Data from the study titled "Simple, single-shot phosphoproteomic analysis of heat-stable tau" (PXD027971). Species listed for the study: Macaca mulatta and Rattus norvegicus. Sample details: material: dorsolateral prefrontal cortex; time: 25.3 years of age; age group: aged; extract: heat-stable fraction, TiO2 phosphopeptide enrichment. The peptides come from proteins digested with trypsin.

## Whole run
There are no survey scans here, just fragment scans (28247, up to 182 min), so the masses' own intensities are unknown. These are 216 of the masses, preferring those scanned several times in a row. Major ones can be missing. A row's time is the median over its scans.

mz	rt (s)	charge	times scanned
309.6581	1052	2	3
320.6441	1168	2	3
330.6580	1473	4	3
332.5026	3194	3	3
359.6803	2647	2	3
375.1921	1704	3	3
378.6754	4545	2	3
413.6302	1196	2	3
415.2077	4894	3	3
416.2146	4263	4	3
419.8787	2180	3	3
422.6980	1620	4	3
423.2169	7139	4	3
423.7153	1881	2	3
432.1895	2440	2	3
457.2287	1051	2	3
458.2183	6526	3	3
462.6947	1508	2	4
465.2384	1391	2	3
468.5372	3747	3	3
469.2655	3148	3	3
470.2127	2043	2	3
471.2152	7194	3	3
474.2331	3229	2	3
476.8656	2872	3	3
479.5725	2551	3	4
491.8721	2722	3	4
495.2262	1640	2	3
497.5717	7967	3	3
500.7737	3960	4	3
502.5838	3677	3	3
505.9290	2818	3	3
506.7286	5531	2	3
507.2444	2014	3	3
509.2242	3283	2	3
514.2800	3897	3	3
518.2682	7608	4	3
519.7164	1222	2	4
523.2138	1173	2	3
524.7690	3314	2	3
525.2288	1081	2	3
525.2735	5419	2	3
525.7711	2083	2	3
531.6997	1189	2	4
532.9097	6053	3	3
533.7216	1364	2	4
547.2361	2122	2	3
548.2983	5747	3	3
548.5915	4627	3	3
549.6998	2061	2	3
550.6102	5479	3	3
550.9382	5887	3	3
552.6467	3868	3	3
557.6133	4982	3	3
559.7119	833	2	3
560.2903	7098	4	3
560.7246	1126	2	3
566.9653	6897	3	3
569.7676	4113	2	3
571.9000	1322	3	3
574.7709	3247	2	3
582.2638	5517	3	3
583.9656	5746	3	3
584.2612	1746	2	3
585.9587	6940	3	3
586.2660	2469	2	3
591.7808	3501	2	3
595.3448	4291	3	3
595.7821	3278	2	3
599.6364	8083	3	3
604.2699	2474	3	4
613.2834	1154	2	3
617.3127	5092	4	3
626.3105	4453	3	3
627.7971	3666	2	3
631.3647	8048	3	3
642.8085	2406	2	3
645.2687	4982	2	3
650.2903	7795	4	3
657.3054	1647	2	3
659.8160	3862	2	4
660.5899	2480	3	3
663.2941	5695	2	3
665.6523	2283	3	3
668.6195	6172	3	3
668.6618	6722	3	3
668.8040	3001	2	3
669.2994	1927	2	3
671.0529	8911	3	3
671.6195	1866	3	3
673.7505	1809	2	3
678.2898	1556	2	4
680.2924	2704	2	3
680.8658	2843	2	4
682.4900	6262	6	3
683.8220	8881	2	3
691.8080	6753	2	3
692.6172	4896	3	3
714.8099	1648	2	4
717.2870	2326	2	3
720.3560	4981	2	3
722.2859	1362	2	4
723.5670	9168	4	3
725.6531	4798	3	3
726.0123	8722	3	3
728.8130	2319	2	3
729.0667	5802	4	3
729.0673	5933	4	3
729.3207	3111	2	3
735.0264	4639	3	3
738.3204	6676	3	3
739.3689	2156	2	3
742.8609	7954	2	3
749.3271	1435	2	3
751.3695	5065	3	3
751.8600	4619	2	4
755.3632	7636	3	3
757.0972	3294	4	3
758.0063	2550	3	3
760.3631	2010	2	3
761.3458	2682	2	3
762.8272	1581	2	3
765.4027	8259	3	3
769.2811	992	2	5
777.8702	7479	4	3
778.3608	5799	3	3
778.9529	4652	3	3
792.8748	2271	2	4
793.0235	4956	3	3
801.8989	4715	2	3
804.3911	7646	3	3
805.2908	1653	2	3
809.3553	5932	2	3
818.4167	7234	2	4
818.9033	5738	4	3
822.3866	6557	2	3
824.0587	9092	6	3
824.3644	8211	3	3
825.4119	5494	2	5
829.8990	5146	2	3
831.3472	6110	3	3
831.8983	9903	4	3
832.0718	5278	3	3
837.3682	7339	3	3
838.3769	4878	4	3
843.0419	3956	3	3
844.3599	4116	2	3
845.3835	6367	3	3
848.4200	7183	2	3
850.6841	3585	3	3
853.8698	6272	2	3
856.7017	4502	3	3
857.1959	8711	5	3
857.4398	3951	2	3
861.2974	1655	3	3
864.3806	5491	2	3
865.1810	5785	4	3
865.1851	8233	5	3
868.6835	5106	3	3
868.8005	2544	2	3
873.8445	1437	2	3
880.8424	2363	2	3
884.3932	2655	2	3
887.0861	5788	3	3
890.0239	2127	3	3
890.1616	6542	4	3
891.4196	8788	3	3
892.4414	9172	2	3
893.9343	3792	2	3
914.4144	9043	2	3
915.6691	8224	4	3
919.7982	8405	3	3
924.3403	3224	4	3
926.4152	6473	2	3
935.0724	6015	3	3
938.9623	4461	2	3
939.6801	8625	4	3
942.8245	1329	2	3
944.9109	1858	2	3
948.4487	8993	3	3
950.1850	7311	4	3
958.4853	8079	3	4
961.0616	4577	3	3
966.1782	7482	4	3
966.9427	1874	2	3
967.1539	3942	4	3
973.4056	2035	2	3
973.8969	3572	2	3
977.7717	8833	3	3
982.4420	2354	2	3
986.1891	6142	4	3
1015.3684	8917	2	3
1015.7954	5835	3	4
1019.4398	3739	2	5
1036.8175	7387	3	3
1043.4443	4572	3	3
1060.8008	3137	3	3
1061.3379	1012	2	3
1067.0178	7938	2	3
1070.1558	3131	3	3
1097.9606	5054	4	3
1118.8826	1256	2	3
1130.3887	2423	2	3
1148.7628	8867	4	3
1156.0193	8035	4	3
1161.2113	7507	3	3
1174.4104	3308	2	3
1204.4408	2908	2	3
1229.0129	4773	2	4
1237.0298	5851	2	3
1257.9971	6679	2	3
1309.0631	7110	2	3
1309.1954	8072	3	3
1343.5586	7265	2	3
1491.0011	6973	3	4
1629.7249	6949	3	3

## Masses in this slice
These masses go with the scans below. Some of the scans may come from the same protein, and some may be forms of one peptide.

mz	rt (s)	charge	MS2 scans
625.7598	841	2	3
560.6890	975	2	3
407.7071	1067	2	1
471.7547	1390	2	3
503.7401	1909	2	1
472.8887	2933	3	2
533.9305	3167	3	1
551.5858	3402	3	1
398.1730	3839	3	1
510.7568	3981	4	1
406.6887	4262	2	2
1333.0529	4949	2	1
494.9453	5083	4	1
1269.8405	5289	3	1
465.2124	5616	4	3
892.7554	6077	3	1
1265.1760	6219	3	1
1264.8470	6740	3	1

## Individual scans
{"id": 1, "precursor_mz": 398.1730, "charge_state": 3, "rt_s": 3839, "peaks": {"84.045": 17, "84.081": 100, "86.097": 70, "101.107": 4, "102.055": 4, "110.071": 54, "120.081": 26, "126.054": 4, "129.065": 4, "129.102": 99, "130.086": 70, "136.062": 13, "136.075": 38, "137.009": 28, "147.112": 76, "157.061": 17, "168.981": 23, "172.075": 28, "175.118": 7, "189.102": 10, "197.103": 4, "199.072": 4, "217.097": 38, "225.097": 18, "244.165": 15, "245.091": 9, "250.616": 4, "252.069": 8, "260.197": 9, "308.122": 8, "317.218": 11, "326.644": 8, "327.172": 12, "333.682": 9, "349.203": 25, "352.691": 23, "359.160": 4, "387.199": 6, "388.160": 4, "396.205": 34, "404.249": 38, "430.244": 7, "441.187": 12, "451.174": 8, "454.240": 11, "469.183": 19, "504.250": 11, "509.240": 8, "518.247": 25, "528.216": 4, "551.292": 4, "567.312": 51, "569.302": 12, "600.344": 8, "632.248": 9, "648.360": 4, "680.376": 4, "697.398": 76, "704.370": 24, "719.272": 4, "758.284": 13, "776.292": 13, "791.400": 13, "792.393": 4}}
What it could be:
1. SS[Phospho]FSHYSGLK (probable, 85%)
2. S[Phospho]SFSHYSGLK (outside chance, 15%)
Peak labels, assuming the first: 147.112: y1; 260.197: y2; 317.218: y3; 404.249: y4; 567.312: y5; 704.370: y6; 352.691: y6(2+); 791.400: y7; 396.205: y7(2+); 129.102: y1-H2O; 130.086: y1-NH3; 387.199: y7-H2O(2+); 504.250: y9-H3PO4(2+); 157.061: b2-H3PO4; 528.216: b5-H3PO4; 197.103: SH-CO internal; 225.097: SH internal; 308.122: YSG internal; 388.160: SHY internal; 84.081: Imm-K-NH3; 86.097: Imm-L/I; 101.107: Imm-K; 110.071: Imm-H; 120.081: Imm-F; 136.075: Imm-Y

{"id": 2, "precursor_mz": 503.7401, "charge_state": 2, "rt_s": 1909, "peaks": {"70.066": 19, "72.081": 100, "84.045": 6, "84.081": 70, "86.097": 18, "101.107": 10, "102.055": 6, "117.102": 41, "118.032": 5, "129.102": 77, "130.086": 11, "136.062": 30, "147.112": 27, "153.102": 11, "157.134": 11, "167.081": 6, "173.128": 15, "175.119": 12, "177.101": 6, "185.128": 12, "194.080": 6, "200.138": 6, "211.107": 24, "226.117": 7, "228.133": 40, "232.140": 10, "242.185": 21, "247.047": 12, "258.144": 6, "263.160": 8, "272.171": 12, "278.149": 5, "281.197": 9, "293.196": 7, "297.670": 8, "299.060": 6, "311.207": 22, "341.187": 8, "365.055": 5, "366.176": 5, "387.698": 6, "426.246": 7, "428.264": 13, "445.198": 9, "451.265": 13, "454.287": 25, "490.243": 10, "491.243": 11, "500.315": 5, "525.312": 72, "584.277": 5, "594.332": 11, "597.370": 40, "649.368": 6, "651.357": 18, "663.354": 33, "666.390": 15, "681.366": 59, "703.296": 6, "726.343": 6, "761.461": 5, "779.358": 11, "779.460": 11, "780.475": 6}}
What it could be:
1. VQSS[Phospho]PPVGR (probable, 95%)
Peak labels: 175.119: y1; 232.140: y2; 428.264: y4; 525.312: y5; 263.160: y5(2+); 228.133: b2; 594.332: y6-H3PO4; 297.670: y6-H3PO4(2+); 681.366: y7-H3PO4; 341.187: y7-H3PO4(2+); 445.198: y8-H2O(2+); 211.107: b2-NH3; 200.138: a2; 70.066: Imm-P; 72.081: Imm-V; 84.045: Imm-Q-NH3

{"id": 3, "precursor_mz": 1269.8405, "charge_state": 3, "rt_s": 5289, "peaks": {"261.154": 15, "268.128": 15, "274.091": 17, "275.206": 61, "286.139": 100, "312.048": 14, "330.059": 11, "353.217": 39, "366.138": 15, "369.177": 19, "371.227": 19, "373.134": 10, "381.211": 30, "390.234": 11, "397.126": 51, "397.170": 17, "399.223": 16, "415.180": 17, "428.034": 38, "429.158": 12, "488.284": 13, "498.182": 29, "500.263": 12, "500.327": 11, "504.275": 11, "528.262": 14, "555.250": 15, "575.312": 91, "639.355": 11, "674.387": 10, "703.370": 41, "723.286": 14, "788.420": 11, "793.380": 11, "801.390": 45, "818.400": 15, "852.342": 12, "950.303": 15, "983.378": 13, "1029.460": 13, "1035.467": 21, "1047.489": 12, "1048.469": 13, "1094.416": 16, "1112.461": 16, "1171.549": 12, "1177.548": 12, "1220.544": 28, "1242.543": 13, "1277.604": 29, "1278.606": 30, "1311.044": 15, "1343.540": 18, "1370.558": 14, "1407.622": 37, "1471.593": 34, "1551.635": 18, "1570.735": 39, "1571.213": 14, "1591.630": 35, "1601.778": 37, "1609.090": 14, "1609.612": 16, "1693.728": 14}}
What it could be:
1. EGVIEPDTDS[Phospho]PQEMGDENAEITEEM[Oxidation]M[Oxidation]DQANDKK (favoured, 80%)
2. EGVIEPDT[Phospho]DSPQEMGDENAEITEEM[Oxidation]M[Oxidation]DQANDKK (outside chance, 5%)
Peak labels, assuming the first: 275.206: y2; 390.234: y3; 504.275: y4; 575.312: y5; 703.370: y6; 818.400: y7; 1112.461: y9; 1370.558: y11; 1471.593: y12; 286.139: b3; 399.223: b4; 528.262: b5; 1048.469: y9-CH4SO; 1591.630: y28-H3PO4(2+); 268.128: b3-H2O; 381.211: b4-H2O; 371.227: a4; 429.158: PDTD internal

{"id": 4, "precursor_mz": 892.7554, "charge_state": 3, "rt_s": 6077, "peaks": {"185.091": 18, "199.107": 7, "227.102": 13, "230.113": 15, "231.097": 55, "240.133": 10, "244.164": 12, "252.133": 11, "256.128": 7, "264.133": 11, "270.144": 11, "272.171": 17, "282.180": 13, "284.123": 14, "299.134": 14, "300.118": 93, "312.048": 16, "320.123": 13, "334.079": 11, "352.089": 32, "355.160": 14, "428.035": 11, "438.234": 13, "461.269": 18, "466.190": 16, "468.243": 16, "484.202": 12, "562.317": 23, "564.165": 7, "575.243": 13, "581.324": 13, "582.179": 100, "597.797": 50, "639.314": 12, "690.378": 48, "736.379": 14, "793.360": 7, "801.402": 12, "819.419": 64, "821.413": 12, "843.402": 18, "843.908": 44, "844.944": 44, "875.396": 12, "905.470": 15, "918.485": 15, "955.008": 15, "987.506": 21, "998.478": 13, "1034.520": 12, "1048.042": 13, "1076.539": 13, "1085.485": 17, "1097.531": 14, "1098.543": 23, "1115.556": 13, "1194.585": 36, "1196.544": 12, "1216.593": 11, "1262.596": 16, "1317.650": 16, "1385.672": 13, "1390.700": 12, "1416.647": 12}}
What it could be:
1. NGFSSVQATQLQTTQS[Phospho]VEGATGSAVK (probable, 90%)
Peak labels: 461.269: y5; 562.317: y6; 690.378: y8; 819.419: y9; 918.485: y10; 1085.485: y11; 801.402: y9-H2O; 987.506: y11-H3PO4; 1317.650: y14-H3PO4; 575.243: b6-NH3; 230.113: GAT internal

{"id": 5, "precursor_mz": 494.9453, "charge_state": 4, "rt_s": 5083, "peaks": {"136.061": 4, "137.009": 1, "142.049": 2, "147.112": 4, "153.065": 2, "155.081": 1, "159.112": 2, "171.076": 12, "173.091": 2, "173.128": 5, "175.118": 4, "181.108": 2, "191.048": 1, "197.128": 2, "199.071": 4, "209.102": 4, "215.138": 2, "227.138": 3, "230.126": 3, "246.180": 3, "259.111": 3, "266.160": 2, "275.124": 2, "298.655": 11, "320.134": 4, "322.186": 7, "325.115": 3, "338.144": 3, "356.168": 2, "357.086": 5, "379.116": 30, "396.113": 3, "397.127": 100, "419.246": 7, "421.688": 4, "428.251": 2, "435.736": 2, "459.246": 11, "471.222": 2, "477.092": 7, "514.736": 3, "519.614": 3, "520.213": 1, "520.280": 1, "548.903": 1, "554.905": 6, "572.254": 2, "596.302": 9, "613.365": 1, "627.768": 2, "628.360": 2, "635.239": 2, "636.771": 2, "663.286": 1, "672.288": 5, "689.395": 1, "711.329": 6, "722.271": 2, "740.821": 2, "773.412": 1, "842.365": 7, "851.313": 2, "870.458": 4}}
What it could be:
1. S[Phospho]EEAHAEDSVMDHHFR (secure, 99%)
Peak labels: 175.118: y1; 322.186: y2; 459.246: y3; 230.126: y3(2+); 596.302: y4; 298.655: y4(2+); 711.329: y5; 356.168: y5(2+); 842.365: y6; 421.688: y6(2+); 471.222: y7(2+); 514.736: y8(2+); 572.254: y9(2+); 636.771: y10(2+); 672.288: y11(2+); 740.821: y12(2+); 627.768: y10-H2O(2+); 663.286: y11-H2O(2+); 199.071: b2-H3PO4; 851.313: b8-H3PO4; 320.134: EAH-H2O internal; 338.144: EAH internal

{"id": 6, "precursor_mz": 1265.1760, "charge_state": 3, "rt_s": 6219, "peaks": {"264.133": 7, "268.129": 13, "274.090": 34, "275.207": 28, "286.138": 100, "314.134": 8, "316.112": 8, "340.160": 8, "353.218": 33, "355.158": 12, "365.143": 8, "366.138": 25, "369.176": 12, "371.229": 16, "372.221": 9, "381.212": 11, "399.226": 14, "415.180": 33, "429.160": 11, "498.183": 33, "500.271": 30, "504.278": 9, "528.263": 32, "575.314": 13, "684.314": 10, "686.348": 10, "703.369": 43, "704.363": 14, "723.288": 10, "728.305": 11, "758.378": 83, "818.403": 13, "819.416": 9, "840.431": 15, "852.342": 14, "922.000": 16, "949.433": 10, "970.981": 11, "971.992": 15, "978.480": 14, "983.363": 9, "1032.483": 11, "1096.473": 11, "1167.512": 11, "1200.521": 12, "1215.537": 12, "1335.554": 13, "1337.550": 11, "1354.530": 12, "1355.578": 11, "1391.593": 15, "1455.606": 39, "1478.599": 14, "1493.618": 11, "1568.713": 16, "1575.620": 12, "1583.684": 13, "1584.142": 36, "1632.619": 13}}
What it could be:
1. EGVIEPDTDS[Phospho]PQEMGDENAEITEEM[Oxidation]MDQANDKK via the M+2 peak (favoured, 70%)
2. EGVIEPDT[Phospho]DSPQEMGDEN[Deamidated]AEITEEM[Oxidation]MDQANDKK via the M+1 peak (outside chance, 10%)
3. EGVIEPDT[Phospho]DSPQEMGDENAEITEEM[Oxidation]MDQANDKK via the M+2 peak (outside chance, 5%)
Peak labels, assuming the first: 275.207: y2; 504.278: y4; 575.314: y5; 703.369: y6; 818.403: y7; 949.433: y8; 1096.473: y9; 1455.606: y12; 728.305: y12(2+); 1568.713: y13; 1632.619: y28(2+); 286.138: b3; 399.226: b4; 528.263: b5; 372.221: y3-H2O; 686.348: y6-NH3; 1337.550: y11-NH3; 268.129: b3-H2O; 381.212: b4-H2O; 371.229: a4; 500.271: a5; 314.134: PDT internal; 355.158: PQE internal; 429.160: PDTD internal

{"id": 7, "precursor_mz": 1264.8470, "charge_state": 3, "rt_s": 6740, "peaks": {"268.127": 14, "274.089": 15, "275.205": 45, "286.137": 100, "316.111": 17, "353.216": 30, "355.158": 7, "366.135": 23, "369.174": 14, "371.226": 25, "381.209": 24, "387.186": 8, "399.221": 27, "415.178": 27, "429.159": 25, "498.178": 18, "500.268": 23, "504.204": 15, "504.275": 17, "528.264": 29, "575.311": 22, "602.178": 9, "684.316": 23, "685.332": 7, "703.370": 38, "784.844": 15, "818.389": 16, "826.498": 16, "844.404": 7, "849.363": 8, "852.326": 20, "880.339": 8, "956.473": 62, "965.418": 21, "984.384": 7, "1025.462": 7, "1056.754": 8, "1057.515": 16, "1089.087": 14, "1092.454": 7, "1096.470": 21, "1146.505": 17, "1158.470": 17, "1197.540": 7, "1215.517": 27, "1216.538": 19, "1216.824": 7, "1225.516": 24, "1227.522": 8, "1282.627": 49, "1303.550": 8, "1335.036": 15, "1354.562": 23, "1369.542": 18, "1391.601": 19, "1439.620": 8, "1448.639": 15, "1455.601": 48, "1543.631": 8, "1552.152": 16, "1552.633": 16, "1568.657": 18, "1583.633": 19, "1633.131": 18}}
What it could be:
1. EGVIEPDTDS[Phospho]PQEMGDENAEITEEMM[Oxidation]DQANDKK via the M+1 peak (probable, 90%)
2. EGVIEPDT[Phospho]DSPQEMGDENAEITEEMM[Oxidation]DQANDKK via the M+1 peak (outside chance, 5%)
Peak labels, assuming the first: 275.205: y2; 504.275: y4; 575.311: y5; 703.370: y6; 818.389: y7; 965.418: y8; 1096.470: y9; 1225.516: y10; 1354.562: y11; 1455.601: y12; 784.844: y13(2+); 849.363: y14(2+); 1092.454: y19(2+); 1335.036: y23(2+); 286.137: b3; 399.221: b4; 528.264: b5; 1391.601: y12-CH4SO; 1369.542: y24-H3PO4(2+); 1583.633: y28-H3PO4(2+); 268.127: b3-H2O; 381.209: b4-H2O; 371.226: a4; 500.268: a5; 355.158: PQE internal; 429.159: PDTD internal

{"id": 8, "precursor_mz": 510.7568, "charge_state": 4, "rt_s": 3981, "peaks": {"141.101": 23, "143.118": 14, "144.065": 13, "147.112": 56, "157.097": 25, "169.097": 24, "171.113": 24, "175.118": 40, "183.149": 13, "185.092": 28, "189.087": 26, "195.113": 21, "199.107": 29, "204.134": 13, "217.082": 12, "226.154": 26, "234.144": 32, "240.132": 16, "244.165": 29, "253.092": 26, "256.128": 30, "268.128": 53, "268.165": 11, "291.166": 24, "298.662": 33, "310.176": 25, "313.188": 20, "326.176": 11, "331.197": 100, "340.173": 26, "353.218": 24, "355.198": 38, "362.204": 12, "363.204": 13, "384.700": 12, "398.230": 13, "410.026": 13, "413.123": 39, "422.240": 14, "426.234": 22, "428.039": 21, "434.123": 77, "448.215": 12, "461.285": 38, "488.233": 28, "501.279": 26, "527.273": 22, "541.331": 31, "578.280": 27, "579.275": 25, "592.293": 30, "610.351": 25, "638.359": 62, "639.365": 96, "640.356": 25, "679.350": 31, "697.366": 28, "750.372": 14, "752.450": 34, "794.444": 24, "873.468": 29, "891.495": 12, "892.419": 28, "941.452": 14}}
What it could be:
1. SPAVATSTAAPPPPSS[Phospho]PLPSK (probable, 90%)
2. SPAVATSTAAPPPPS[Phospho]SPLPSK (outside chance, 10%)
Peak labels, assuming the first: 147.112: y1; 234.144: y2; 331.197: y3; 541.331: y5; 892.419: y8; 592.293: y11(2+); 185.092: b2; 256.128: b3; 355.198: b4; 426.234: b5; 313.188: y3-H2O; 610.351: y6-H3PO4; 794.444: y8-H3PO4; 891.495: y9-H3PO4; 157.097: a2; 240.132: AAP internal; 268.165: PAV internal; 363.204: APPP internal

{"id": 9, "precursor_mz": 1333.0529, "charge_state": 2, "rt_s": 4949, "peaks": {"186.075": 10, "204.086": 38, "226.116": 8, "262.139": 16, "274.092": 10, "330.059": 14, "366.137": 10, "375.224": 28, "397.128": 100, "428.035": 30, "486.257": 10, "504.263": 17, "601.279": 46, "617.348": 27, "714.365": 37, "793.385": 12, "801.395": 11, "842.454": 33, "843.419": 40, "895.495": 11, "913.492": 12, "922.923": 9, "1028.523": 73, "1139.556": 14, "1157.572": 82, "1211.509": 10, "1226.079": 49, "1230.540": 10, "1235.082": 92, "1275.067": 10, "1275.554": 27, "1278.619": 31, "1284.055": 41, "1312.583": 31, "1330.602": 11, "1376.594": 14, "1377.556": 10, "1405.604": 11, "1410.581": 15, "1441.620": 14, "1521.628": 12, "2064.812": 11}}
What it could be:
1. KVEEDLKADEPS[Phospho]SEES[Phospho]DLEIDK (uncertain, 50%)
2. KVEEDLKADEPSS[Phospho]EES[Phospho]DLEIDK (uncertain, 40%)
3. KVEEDLKADEPS[Phospho]S[Phospho]EESDLEIDK (outside chance, 10%)
Peak labels, assuming the first: 262.139: y2; 375.224: y3; 504.263: y4; 617.348: y5; 2064.812: y17; 486.257: b4; 601.279: b5; 714.365: b6; 842.454: b7; 913.492: b8; 1028.523: b9; 1157.572: b10; 801.395: y7-H3PO4; 1410.581: y12-H3PO4; 895.495: b8-H2O; 1139.556: b10-H2O; 1284.055: precursor-H3PO4(2+)

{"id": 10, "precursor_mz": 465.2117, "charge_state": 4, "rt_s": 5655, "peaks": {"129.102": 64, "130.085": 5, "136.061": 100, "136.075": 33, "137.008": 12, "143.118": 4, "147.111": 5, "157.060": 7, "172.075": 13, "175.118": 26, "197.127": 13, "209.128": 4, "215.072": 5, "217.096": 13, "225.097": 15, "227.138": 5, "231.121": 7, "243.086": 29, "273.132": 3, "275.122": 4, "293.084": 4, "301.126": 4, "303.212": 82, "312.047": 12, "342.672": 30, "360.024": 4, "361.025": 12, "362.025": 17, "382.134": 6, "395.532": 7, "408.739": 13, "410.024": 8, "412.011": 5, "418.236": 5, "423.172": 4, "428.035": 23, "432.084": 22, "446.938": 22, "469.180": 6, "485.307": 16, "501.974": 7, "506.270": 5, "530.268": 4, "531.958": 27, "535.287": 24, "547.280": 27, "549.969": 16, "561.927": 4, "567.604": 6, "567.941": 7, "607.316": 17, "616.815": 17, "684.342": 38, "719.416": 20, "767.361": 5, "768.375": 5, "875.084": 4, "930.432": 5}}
What it could be:
1. SS[Phospho]FSHYSGLKHEDKR (uncertain, 50%)
2. S[Phospho]SFSHYSGLKHEDKR (outside chance, 35%)
3. SSFS[Phospho]HYSGLKHEDKR (outside chance, 10%)
Peak labels, assuming the first: 175.118: y1; 303.212: y2; 418.236: y3; 547.280: y4; 684.342: y5; 342.672: y5(2+); 535.287: y9(2+); 616.815: y10(2+); 157.060: b2-H3PO4; 382.134: HED internal; 136.075: Imm-Y

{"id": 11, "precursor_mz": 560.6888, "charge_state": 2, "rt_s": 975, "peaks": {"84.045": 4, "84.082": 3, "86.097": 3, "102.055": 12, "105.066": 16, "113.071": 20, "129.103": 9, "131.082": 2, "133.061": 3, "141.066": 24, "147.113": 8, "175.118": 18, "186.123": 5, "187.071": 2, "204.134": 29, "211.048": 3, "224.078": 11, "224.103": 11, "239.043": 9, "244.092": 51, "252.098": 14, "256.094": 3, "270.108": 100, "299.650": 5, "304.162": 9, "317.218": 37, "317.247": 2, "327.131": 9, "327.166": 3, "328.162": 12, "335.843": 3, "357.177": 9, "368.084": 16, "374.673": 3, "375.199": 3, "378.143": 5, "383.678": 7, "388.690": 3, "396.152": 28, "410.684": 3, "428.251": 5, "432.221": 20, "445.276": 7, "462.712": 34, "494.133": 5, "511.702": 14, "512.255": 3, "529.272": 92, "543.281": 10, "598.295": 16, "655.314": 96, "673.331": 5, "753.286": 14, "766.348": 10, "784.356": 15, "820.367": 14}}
What it could be:
1. S[Phospho]AEGS[Phospho]PGAER (secure, 99%)
Peak labels: 175.118: y1; 304.162: y2; 375.199: y3; 432.221: y4; 529.272: y5; 753.286: y7; 239.043: b2; 368.084: b3; 512.255: y5-NH3; 598.295: y6-H3PO4; 299.650: y6-H3PO4(2+); 655.314: y7-H3PO4; 328.162: y7-H3PO4(2+); 784.356: y8-H3PO4; 141.066: b2-H3PO4; 270.108: b3-H3PO4; 327.131: b4-H3PO4; 494.133: b5-H3PO4; 211.048: a2; 511.702: precursor-H3PO4(2+); 187.071: EG internal; 84.045: Imm-E-H2O; 102.055: Imm-E

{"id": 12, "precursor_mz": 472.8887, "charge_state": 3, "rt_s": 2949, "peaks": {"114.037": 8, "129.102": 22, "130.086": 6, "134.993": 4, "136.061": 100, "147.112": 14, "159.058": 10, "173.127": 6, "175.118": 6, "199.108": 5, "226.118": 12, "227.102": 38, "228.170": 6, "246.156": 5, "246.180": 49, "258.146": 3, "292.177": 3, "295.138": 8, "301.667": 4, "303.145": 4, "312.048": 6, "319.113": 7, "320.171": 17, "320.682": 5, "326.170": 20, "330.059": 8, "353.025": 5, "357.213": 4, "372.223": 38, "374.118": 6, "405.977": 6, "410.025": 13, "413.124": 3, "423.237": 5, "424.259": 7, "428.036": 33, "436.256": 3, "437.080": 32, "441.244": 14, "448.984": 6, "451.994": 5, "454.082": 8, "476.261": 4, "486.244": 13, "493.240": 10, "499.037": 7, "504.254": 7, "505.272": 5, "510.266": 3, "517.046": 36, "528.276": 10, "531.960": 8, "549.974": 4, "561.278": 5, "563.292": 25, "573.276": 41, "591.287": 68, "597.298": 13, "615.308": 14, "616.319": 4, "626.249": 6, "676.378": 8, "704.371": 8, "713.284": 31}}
What it could be:
1. RYPSSISSS[Phospho]PQK (probable, 90%)
2. RYPSSISS[Phospho]SPQK (outside chance, 5%)
Peak labels, assuming the first: 147.112: y1; 372.223: y3; 626.249: y5; 713.284: y6; 320.171: b2; 504.254: b4; 591.287: b5; 704.371: b6; 129.102: y1-H2O; 130.086: y1-NH3; 258.146: y2-NH3; 441.244: y4-H3PO4; 528.276: y5-H3PO4; 615.308: y6-H3PO4; 303.145: b2-NH3; 486.244: b4-H2O; 573.276: b5-H2O; 292.177: a2; 476.261: a4; 563.292: a5; 676.378: a6

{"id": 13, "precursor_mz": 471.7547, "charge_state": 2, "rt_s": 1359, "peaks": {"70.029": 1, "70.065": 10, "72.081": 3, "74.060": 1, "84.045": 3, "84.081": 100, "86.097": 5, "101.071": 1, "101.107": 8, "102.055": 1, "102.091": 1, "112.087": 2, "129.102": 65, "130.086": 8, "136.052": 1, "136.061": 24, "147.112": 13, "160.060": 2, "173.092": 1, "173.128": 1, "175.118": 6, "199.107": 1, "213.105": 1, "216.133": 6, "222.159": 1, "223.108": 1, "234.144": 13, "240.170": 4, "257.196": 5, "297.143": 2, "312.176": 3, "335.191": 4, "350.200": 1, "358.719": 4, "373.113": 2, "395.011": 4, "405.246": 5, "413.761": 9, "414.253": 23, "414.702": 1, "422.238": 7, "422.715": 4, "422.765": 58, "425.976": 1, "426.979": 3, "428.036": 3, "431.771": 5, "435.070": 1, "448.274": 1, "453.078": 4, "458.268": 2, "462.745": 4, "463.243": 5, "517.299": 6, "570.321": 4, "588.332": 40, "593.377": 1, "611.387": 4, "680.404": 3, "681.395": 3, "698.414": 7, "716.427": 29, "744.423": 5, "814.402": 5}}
What it could be:
1. KKAS[Phospho]LTSK (secure, 99%)
Peak labels: 147.112: y1; 234.144: y2; 335.191: y3; 448.274: y4; 814.402: y7; 257.196: b2; 129.102: y1-H2O; 130.086: y1-NH3; 216.133: y2-H2O; 517.299: y5-H3PO4; 588.332: y6-H3PO4; 716.427: y7-H3PO4; 358.719: y7-H3PO4(2+); 240.170: b2-NH3; 611.387: b6-H3PO4; 698.414: b7-H3PO4; 101.107: a1; 422.765: precursor-H3PO4(2+); 462.745: precursor-H2O(2+); 463.243: precursor-NH3(2+); 74.060: Imm-T; 84.081: Imm-K-NH3; 86.097: Imm-L/I

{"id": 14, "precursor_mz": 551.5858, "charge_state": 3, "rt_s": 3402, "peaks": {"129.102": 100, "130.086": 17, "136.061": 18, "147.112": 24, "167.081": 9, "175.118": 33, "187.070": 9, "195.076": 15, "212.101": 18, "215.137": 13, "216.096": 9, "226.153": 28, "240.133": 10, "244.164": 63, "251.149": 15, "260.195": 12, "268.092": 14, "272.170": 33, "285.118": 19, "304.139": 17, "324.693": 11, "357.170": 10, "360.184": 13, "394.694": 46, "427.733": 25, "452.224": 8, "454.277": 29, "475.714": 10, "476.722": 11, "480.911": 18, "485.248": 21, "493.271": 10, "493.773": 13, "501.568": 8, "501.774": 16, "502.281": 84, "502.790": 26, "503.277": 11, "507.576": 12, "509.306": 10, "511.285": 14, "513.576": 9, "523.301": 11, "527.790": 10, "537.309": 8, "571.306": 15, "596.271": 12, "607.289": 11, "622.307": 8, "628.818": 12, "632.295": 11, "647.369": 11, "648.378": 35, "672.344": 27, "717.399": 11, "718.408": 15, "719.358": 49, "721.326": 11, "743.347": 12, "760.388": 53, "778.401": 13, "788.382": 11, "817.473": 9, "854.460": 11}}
What it could be:
1. NPSDSTVHS[Phospho]PFTKR (secure, 99%)
Peak labels: 175.118: y1; 648.378: y5; 324.693: y5(2+); 476.722: y7(2+); 721.326: y12(2+); 212.101: b2; 717.399: y6-H3PO4; 854.460: y7-H3PO4; 427.733: y7-H3PO4(2+); 527.790: y9-H3PO4(2+); 571.306: y10-H3PO4(2+); 628.818: y11-H3PO4(2+); 195.076: b2-NH3

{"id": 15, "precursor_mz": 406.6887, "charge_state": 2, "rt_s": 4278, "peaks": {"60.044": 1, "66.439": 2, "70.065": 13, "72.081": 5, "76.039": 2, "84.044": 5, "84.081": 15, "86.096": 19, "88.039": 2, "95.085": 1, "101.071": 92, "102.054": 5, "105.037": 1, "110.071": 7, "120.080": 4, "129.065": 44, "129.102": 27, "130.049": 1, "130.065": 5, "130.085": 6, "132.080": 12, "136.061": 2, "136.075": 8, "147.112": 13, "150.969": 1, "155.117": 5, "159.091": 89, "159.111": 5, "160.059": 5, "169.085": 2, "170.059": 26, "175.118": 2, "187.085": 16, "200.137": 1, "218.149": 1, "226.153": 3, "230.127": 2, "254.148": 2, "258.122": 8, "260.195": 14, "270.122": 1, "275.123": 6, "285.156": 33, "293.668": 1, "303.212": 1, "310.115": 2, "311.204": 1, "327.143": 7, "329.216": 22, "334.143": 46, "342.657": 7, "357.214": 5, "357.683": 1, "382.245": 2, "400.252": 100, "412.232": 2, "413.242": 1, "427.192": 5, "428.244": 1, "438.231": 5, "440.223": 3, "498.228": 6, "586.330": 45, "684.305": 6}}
What it could be:
1. GAWAS[Phospho]LK (probable, 85%)
2. GAWAS[Phospho]IK (outside chance, 10%)
Peak labels, assuming the first: 147.112: y1; 260.195: y2; 427.192: y3; 498.228: y4; 684.305: y5; 342.657: y5(2+); 129.065: b2; 129.102: y1-H2O; 130.085: y1-NH3; 329.216: y3-H3PO4; 400.252: y4-H3PO4; 586.330: y5-H3PO4; 293.668: y5-H3PO4(2+); 334.143: y5-NH3(2+); 101.071: a2; 230.127: AW-CO internal; 258.122: AW internal; 84.081: Imm-K-NH3; 86.096: Imm-L/I; 159.091: Imm-W

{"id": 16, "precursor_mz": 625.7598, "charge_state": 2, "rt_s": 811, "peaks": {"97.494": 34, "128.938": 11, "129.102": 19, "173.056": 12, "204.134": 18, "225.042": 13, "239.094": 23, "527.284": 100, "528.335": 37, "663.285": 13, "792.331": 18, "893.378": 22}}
What it could be:
1. DGGQTESNEEGK (probable, 90%)
Peak labels: 204.134: y2; 663.285: y6; 792.331: y7; 893.378: y8; 173.056: b2; 129.102: y1-H2O

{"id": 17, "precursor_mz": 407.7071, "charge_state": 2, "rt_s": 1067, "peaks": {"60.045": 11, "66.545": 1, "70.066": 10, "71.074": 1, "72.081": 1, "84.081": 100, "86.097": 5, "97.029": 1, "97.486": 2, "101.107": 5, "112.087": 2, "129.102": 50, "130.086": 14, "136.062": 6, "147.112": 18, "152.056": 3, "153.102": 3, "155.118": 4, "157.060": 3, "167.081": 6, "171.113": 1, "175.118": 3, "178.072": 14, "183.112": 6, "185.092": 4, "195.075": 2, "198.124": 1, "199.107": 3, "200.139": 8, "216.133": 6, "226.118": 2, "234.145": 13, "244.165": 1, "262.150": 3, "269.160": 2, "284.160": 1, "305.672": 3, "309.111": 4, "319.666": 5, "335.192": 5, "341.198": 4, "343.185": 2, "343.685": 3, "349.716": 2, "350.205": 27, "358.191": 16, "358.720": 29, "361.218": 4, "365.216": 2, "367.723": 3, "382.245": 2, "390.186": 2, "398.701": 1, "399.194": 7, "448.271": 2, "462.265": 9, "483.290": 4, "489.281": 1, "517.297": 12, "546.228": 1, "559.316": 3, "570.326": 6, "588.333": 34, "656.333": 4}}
Against scan 13, this peptide measures about 128.10 Da lighter. Shared peaks include that scan's y1, y2, y3 and y4.
What it could be:
1. KAS[Phospho]LTSK (secure, 99%)
Peak labels: 147.112: y1; 234.145: y2; 335.192: y3; 448.271: y4; 200.139: b2; 129.102: y1-H2O; 130.086: y1-NH3; 216.133: y2-H2O; 517.297: y5-H3PO4; 588.333: y6-H3PO4; 183.112: b2-NH3; 269.160: b3-H3PO4; 382.245: b4-H3PO4; 483.290: b5-H3PO4; 570.326: b6-H3PO4; 101.107: a1; 358.720: precursor-H3PO4(2+); 398.701: precursor-H2O(2+); 399.194: precursor-NH3(2+); 60.045: Imm-S; 84.081: Imm-K-NH3; 86.097: Imm-L/I

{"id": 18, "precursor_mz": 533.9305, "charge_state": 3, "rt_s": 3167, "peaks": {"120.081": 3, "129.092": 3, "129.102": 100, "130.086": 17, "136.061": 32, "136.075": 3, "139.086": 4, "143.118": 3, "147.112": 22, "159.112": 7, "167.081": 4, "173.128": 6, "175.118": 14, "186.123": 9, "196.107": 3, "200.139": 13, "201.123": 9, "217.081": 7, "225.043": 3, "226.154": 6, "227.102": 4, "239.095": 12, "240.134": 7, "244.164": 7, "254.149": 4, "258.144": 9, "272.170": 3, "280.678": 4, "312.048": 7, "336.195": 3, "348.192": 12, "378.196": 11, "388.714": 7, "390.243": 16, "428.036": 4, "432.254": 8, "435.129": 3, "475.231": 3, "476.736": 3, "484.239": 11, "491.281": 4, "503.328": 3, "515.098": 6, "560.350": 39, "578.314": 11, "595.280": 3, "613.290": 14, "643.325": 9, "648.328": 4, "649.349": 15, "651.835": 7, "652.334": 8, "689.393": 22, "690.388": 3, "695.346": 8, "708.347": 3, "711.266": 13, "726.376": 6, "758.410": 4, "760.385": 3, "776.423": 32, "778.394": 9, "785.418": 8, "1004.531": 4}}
What it could be:
1. AKS[Phospho]TQDLSEGISRK (favoured, 75%)
2. AKST[Phospho]QDLSEGISRK (outside chance, 20%)
Peak labels, assuming the first: 147.112: y1; 390.243: y3; 503.328: y4; 560.350: y5; 280.678: y5(2+); 689.393: y6; 776.423: y7; 388.714: y7(2+); 1004.531: y9; 200.139: b2; 711.266: b6; 129.102: y1-H2O; 130.086: y1-NH3; 336.195: y6-H2O(2+); 758.410: y7-H2O; 651.835: y12-H3PO4(2+); 613.290: b6-H3PO4; 726.376: b7-H3PO4; 240.134: GIS-H2O internal; 258.144: GIS internal; 652.334: y12-H3PO4(2+) isotope

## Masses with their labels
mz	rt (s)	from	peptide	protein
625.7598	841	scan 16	DGGQTESNEEGK	UBA domain-containing protein (G7MDT8)
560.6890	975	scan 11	S[Phospho]AEGS[Phospho]PGAER	AKAP5
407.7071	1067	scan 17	KAS[Phospho]LTSK	UBA domain-containing protein (G7MDT8)
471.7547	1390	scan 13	KKAS[Phospho]LTSK	UBA domain-containing protein (G7MDT8)
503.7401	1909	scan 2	VQSS[Phospho]PPVGR	Transforming acidic coiled-coil-containing protein C-terminal domain-containing protein (G7N1A4)
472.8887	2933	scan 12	RYPSSISSS[Phospho]PQK (site uncertain)	UBA domain-containing protein (G7MDT8)
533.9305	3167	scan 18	AKS[Phospho]TQDLSEGISRK (site uncertain)	AKAP5
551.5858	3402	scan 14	NPSDSTVHS[Phospho]PFTKR	UBA domain-containing protein (G7MDT8)
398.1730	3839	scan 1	SS[Phospho]FSHYSGLK (site uncertain)	Hyaluronan/mRNA-binding protein domain-containing protein (G7MHJ1)
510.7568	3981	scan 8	SPAVATSTAAPPPPSS[Phospho]PLPSK (site uncertain)	UBA domain-containing protein (G7MDT8)
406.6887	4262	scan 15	GAWAS[Phospho]LK	AKAP5
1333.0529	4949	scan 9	KVEEDLKADEPS[Phospho]SEES[Phospho]DLEIDK (site uncertain)	STI1 domain-containing protein (G7N3X8)
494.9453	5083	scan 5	S[Phospho]EEAHAEDSVMDHHFR	Hyaluronan/mRNA-binding protein domain-containing protein (G7MHJ1)
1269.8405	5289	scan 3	EGVIEPDTDS[Phospho]PQEMGDENAEITEEM[Oxidation]M[Oxidation]DQANDKK (site uncertain)	STI1 domain-containing protein (G7N3X8)
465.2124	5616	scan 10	SS[Phospho]FSHYSGLKHEDKR (site uncertain)	Hyaluronan/mRNA-binding protein domain-containing protein (G7MHJ1)
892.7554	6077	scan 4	NGFSSVQATQLQTTQS[Phospho]VEGATGSAVK	UBA domain-containing protein (G7MDT8)
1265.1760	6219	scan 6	EGVIEPDTDS[Phospho]PQEMGDENAEITEEM[Oxidation]MDQANDKK via the M+2 peak (modification uncertain)	STI1 domain-containing protein (G7N3X8)
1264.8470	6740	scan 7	EGVIEPDTDS[Phospho]PQEMGDENAEITEEMM[Oxidation]DQANDKK via the M+1 peak (site uncertain)	STI1 domain-containing protein (G7N3X8)

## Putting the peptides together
- Scans 1, 5 and 10: 3 peptides of Hyaluronan/mRNA-binding protein domain-containing protein (EGK_00864, G7MHJ1). These scans cover residues 202-216 and 330-345 of its 408 residues.
- Scans 3, 6, 7 and 9: 2 peptides of STI1 domain-containing protein (EGK_03075, G7N3X8). These scans cover residues 64-118 of its 371 residues.
- Scans 4, 8, 12, 13, 14, 16 and 17: 7 peptides of UBA domain-containing protein (EGK_01352, G7MDT8). These scans cover residues 110-121, 410-423, 441-461, 492-499, 603-614 and 621-646 of its 1089 residues.
- Scans 11, 15 and 18: 3 peptides of A-kinase anchor protein 5 (AKAP5, H9EXM2). These scans cover residues 18-27, 77-83 and 176-189 of its 427 residues.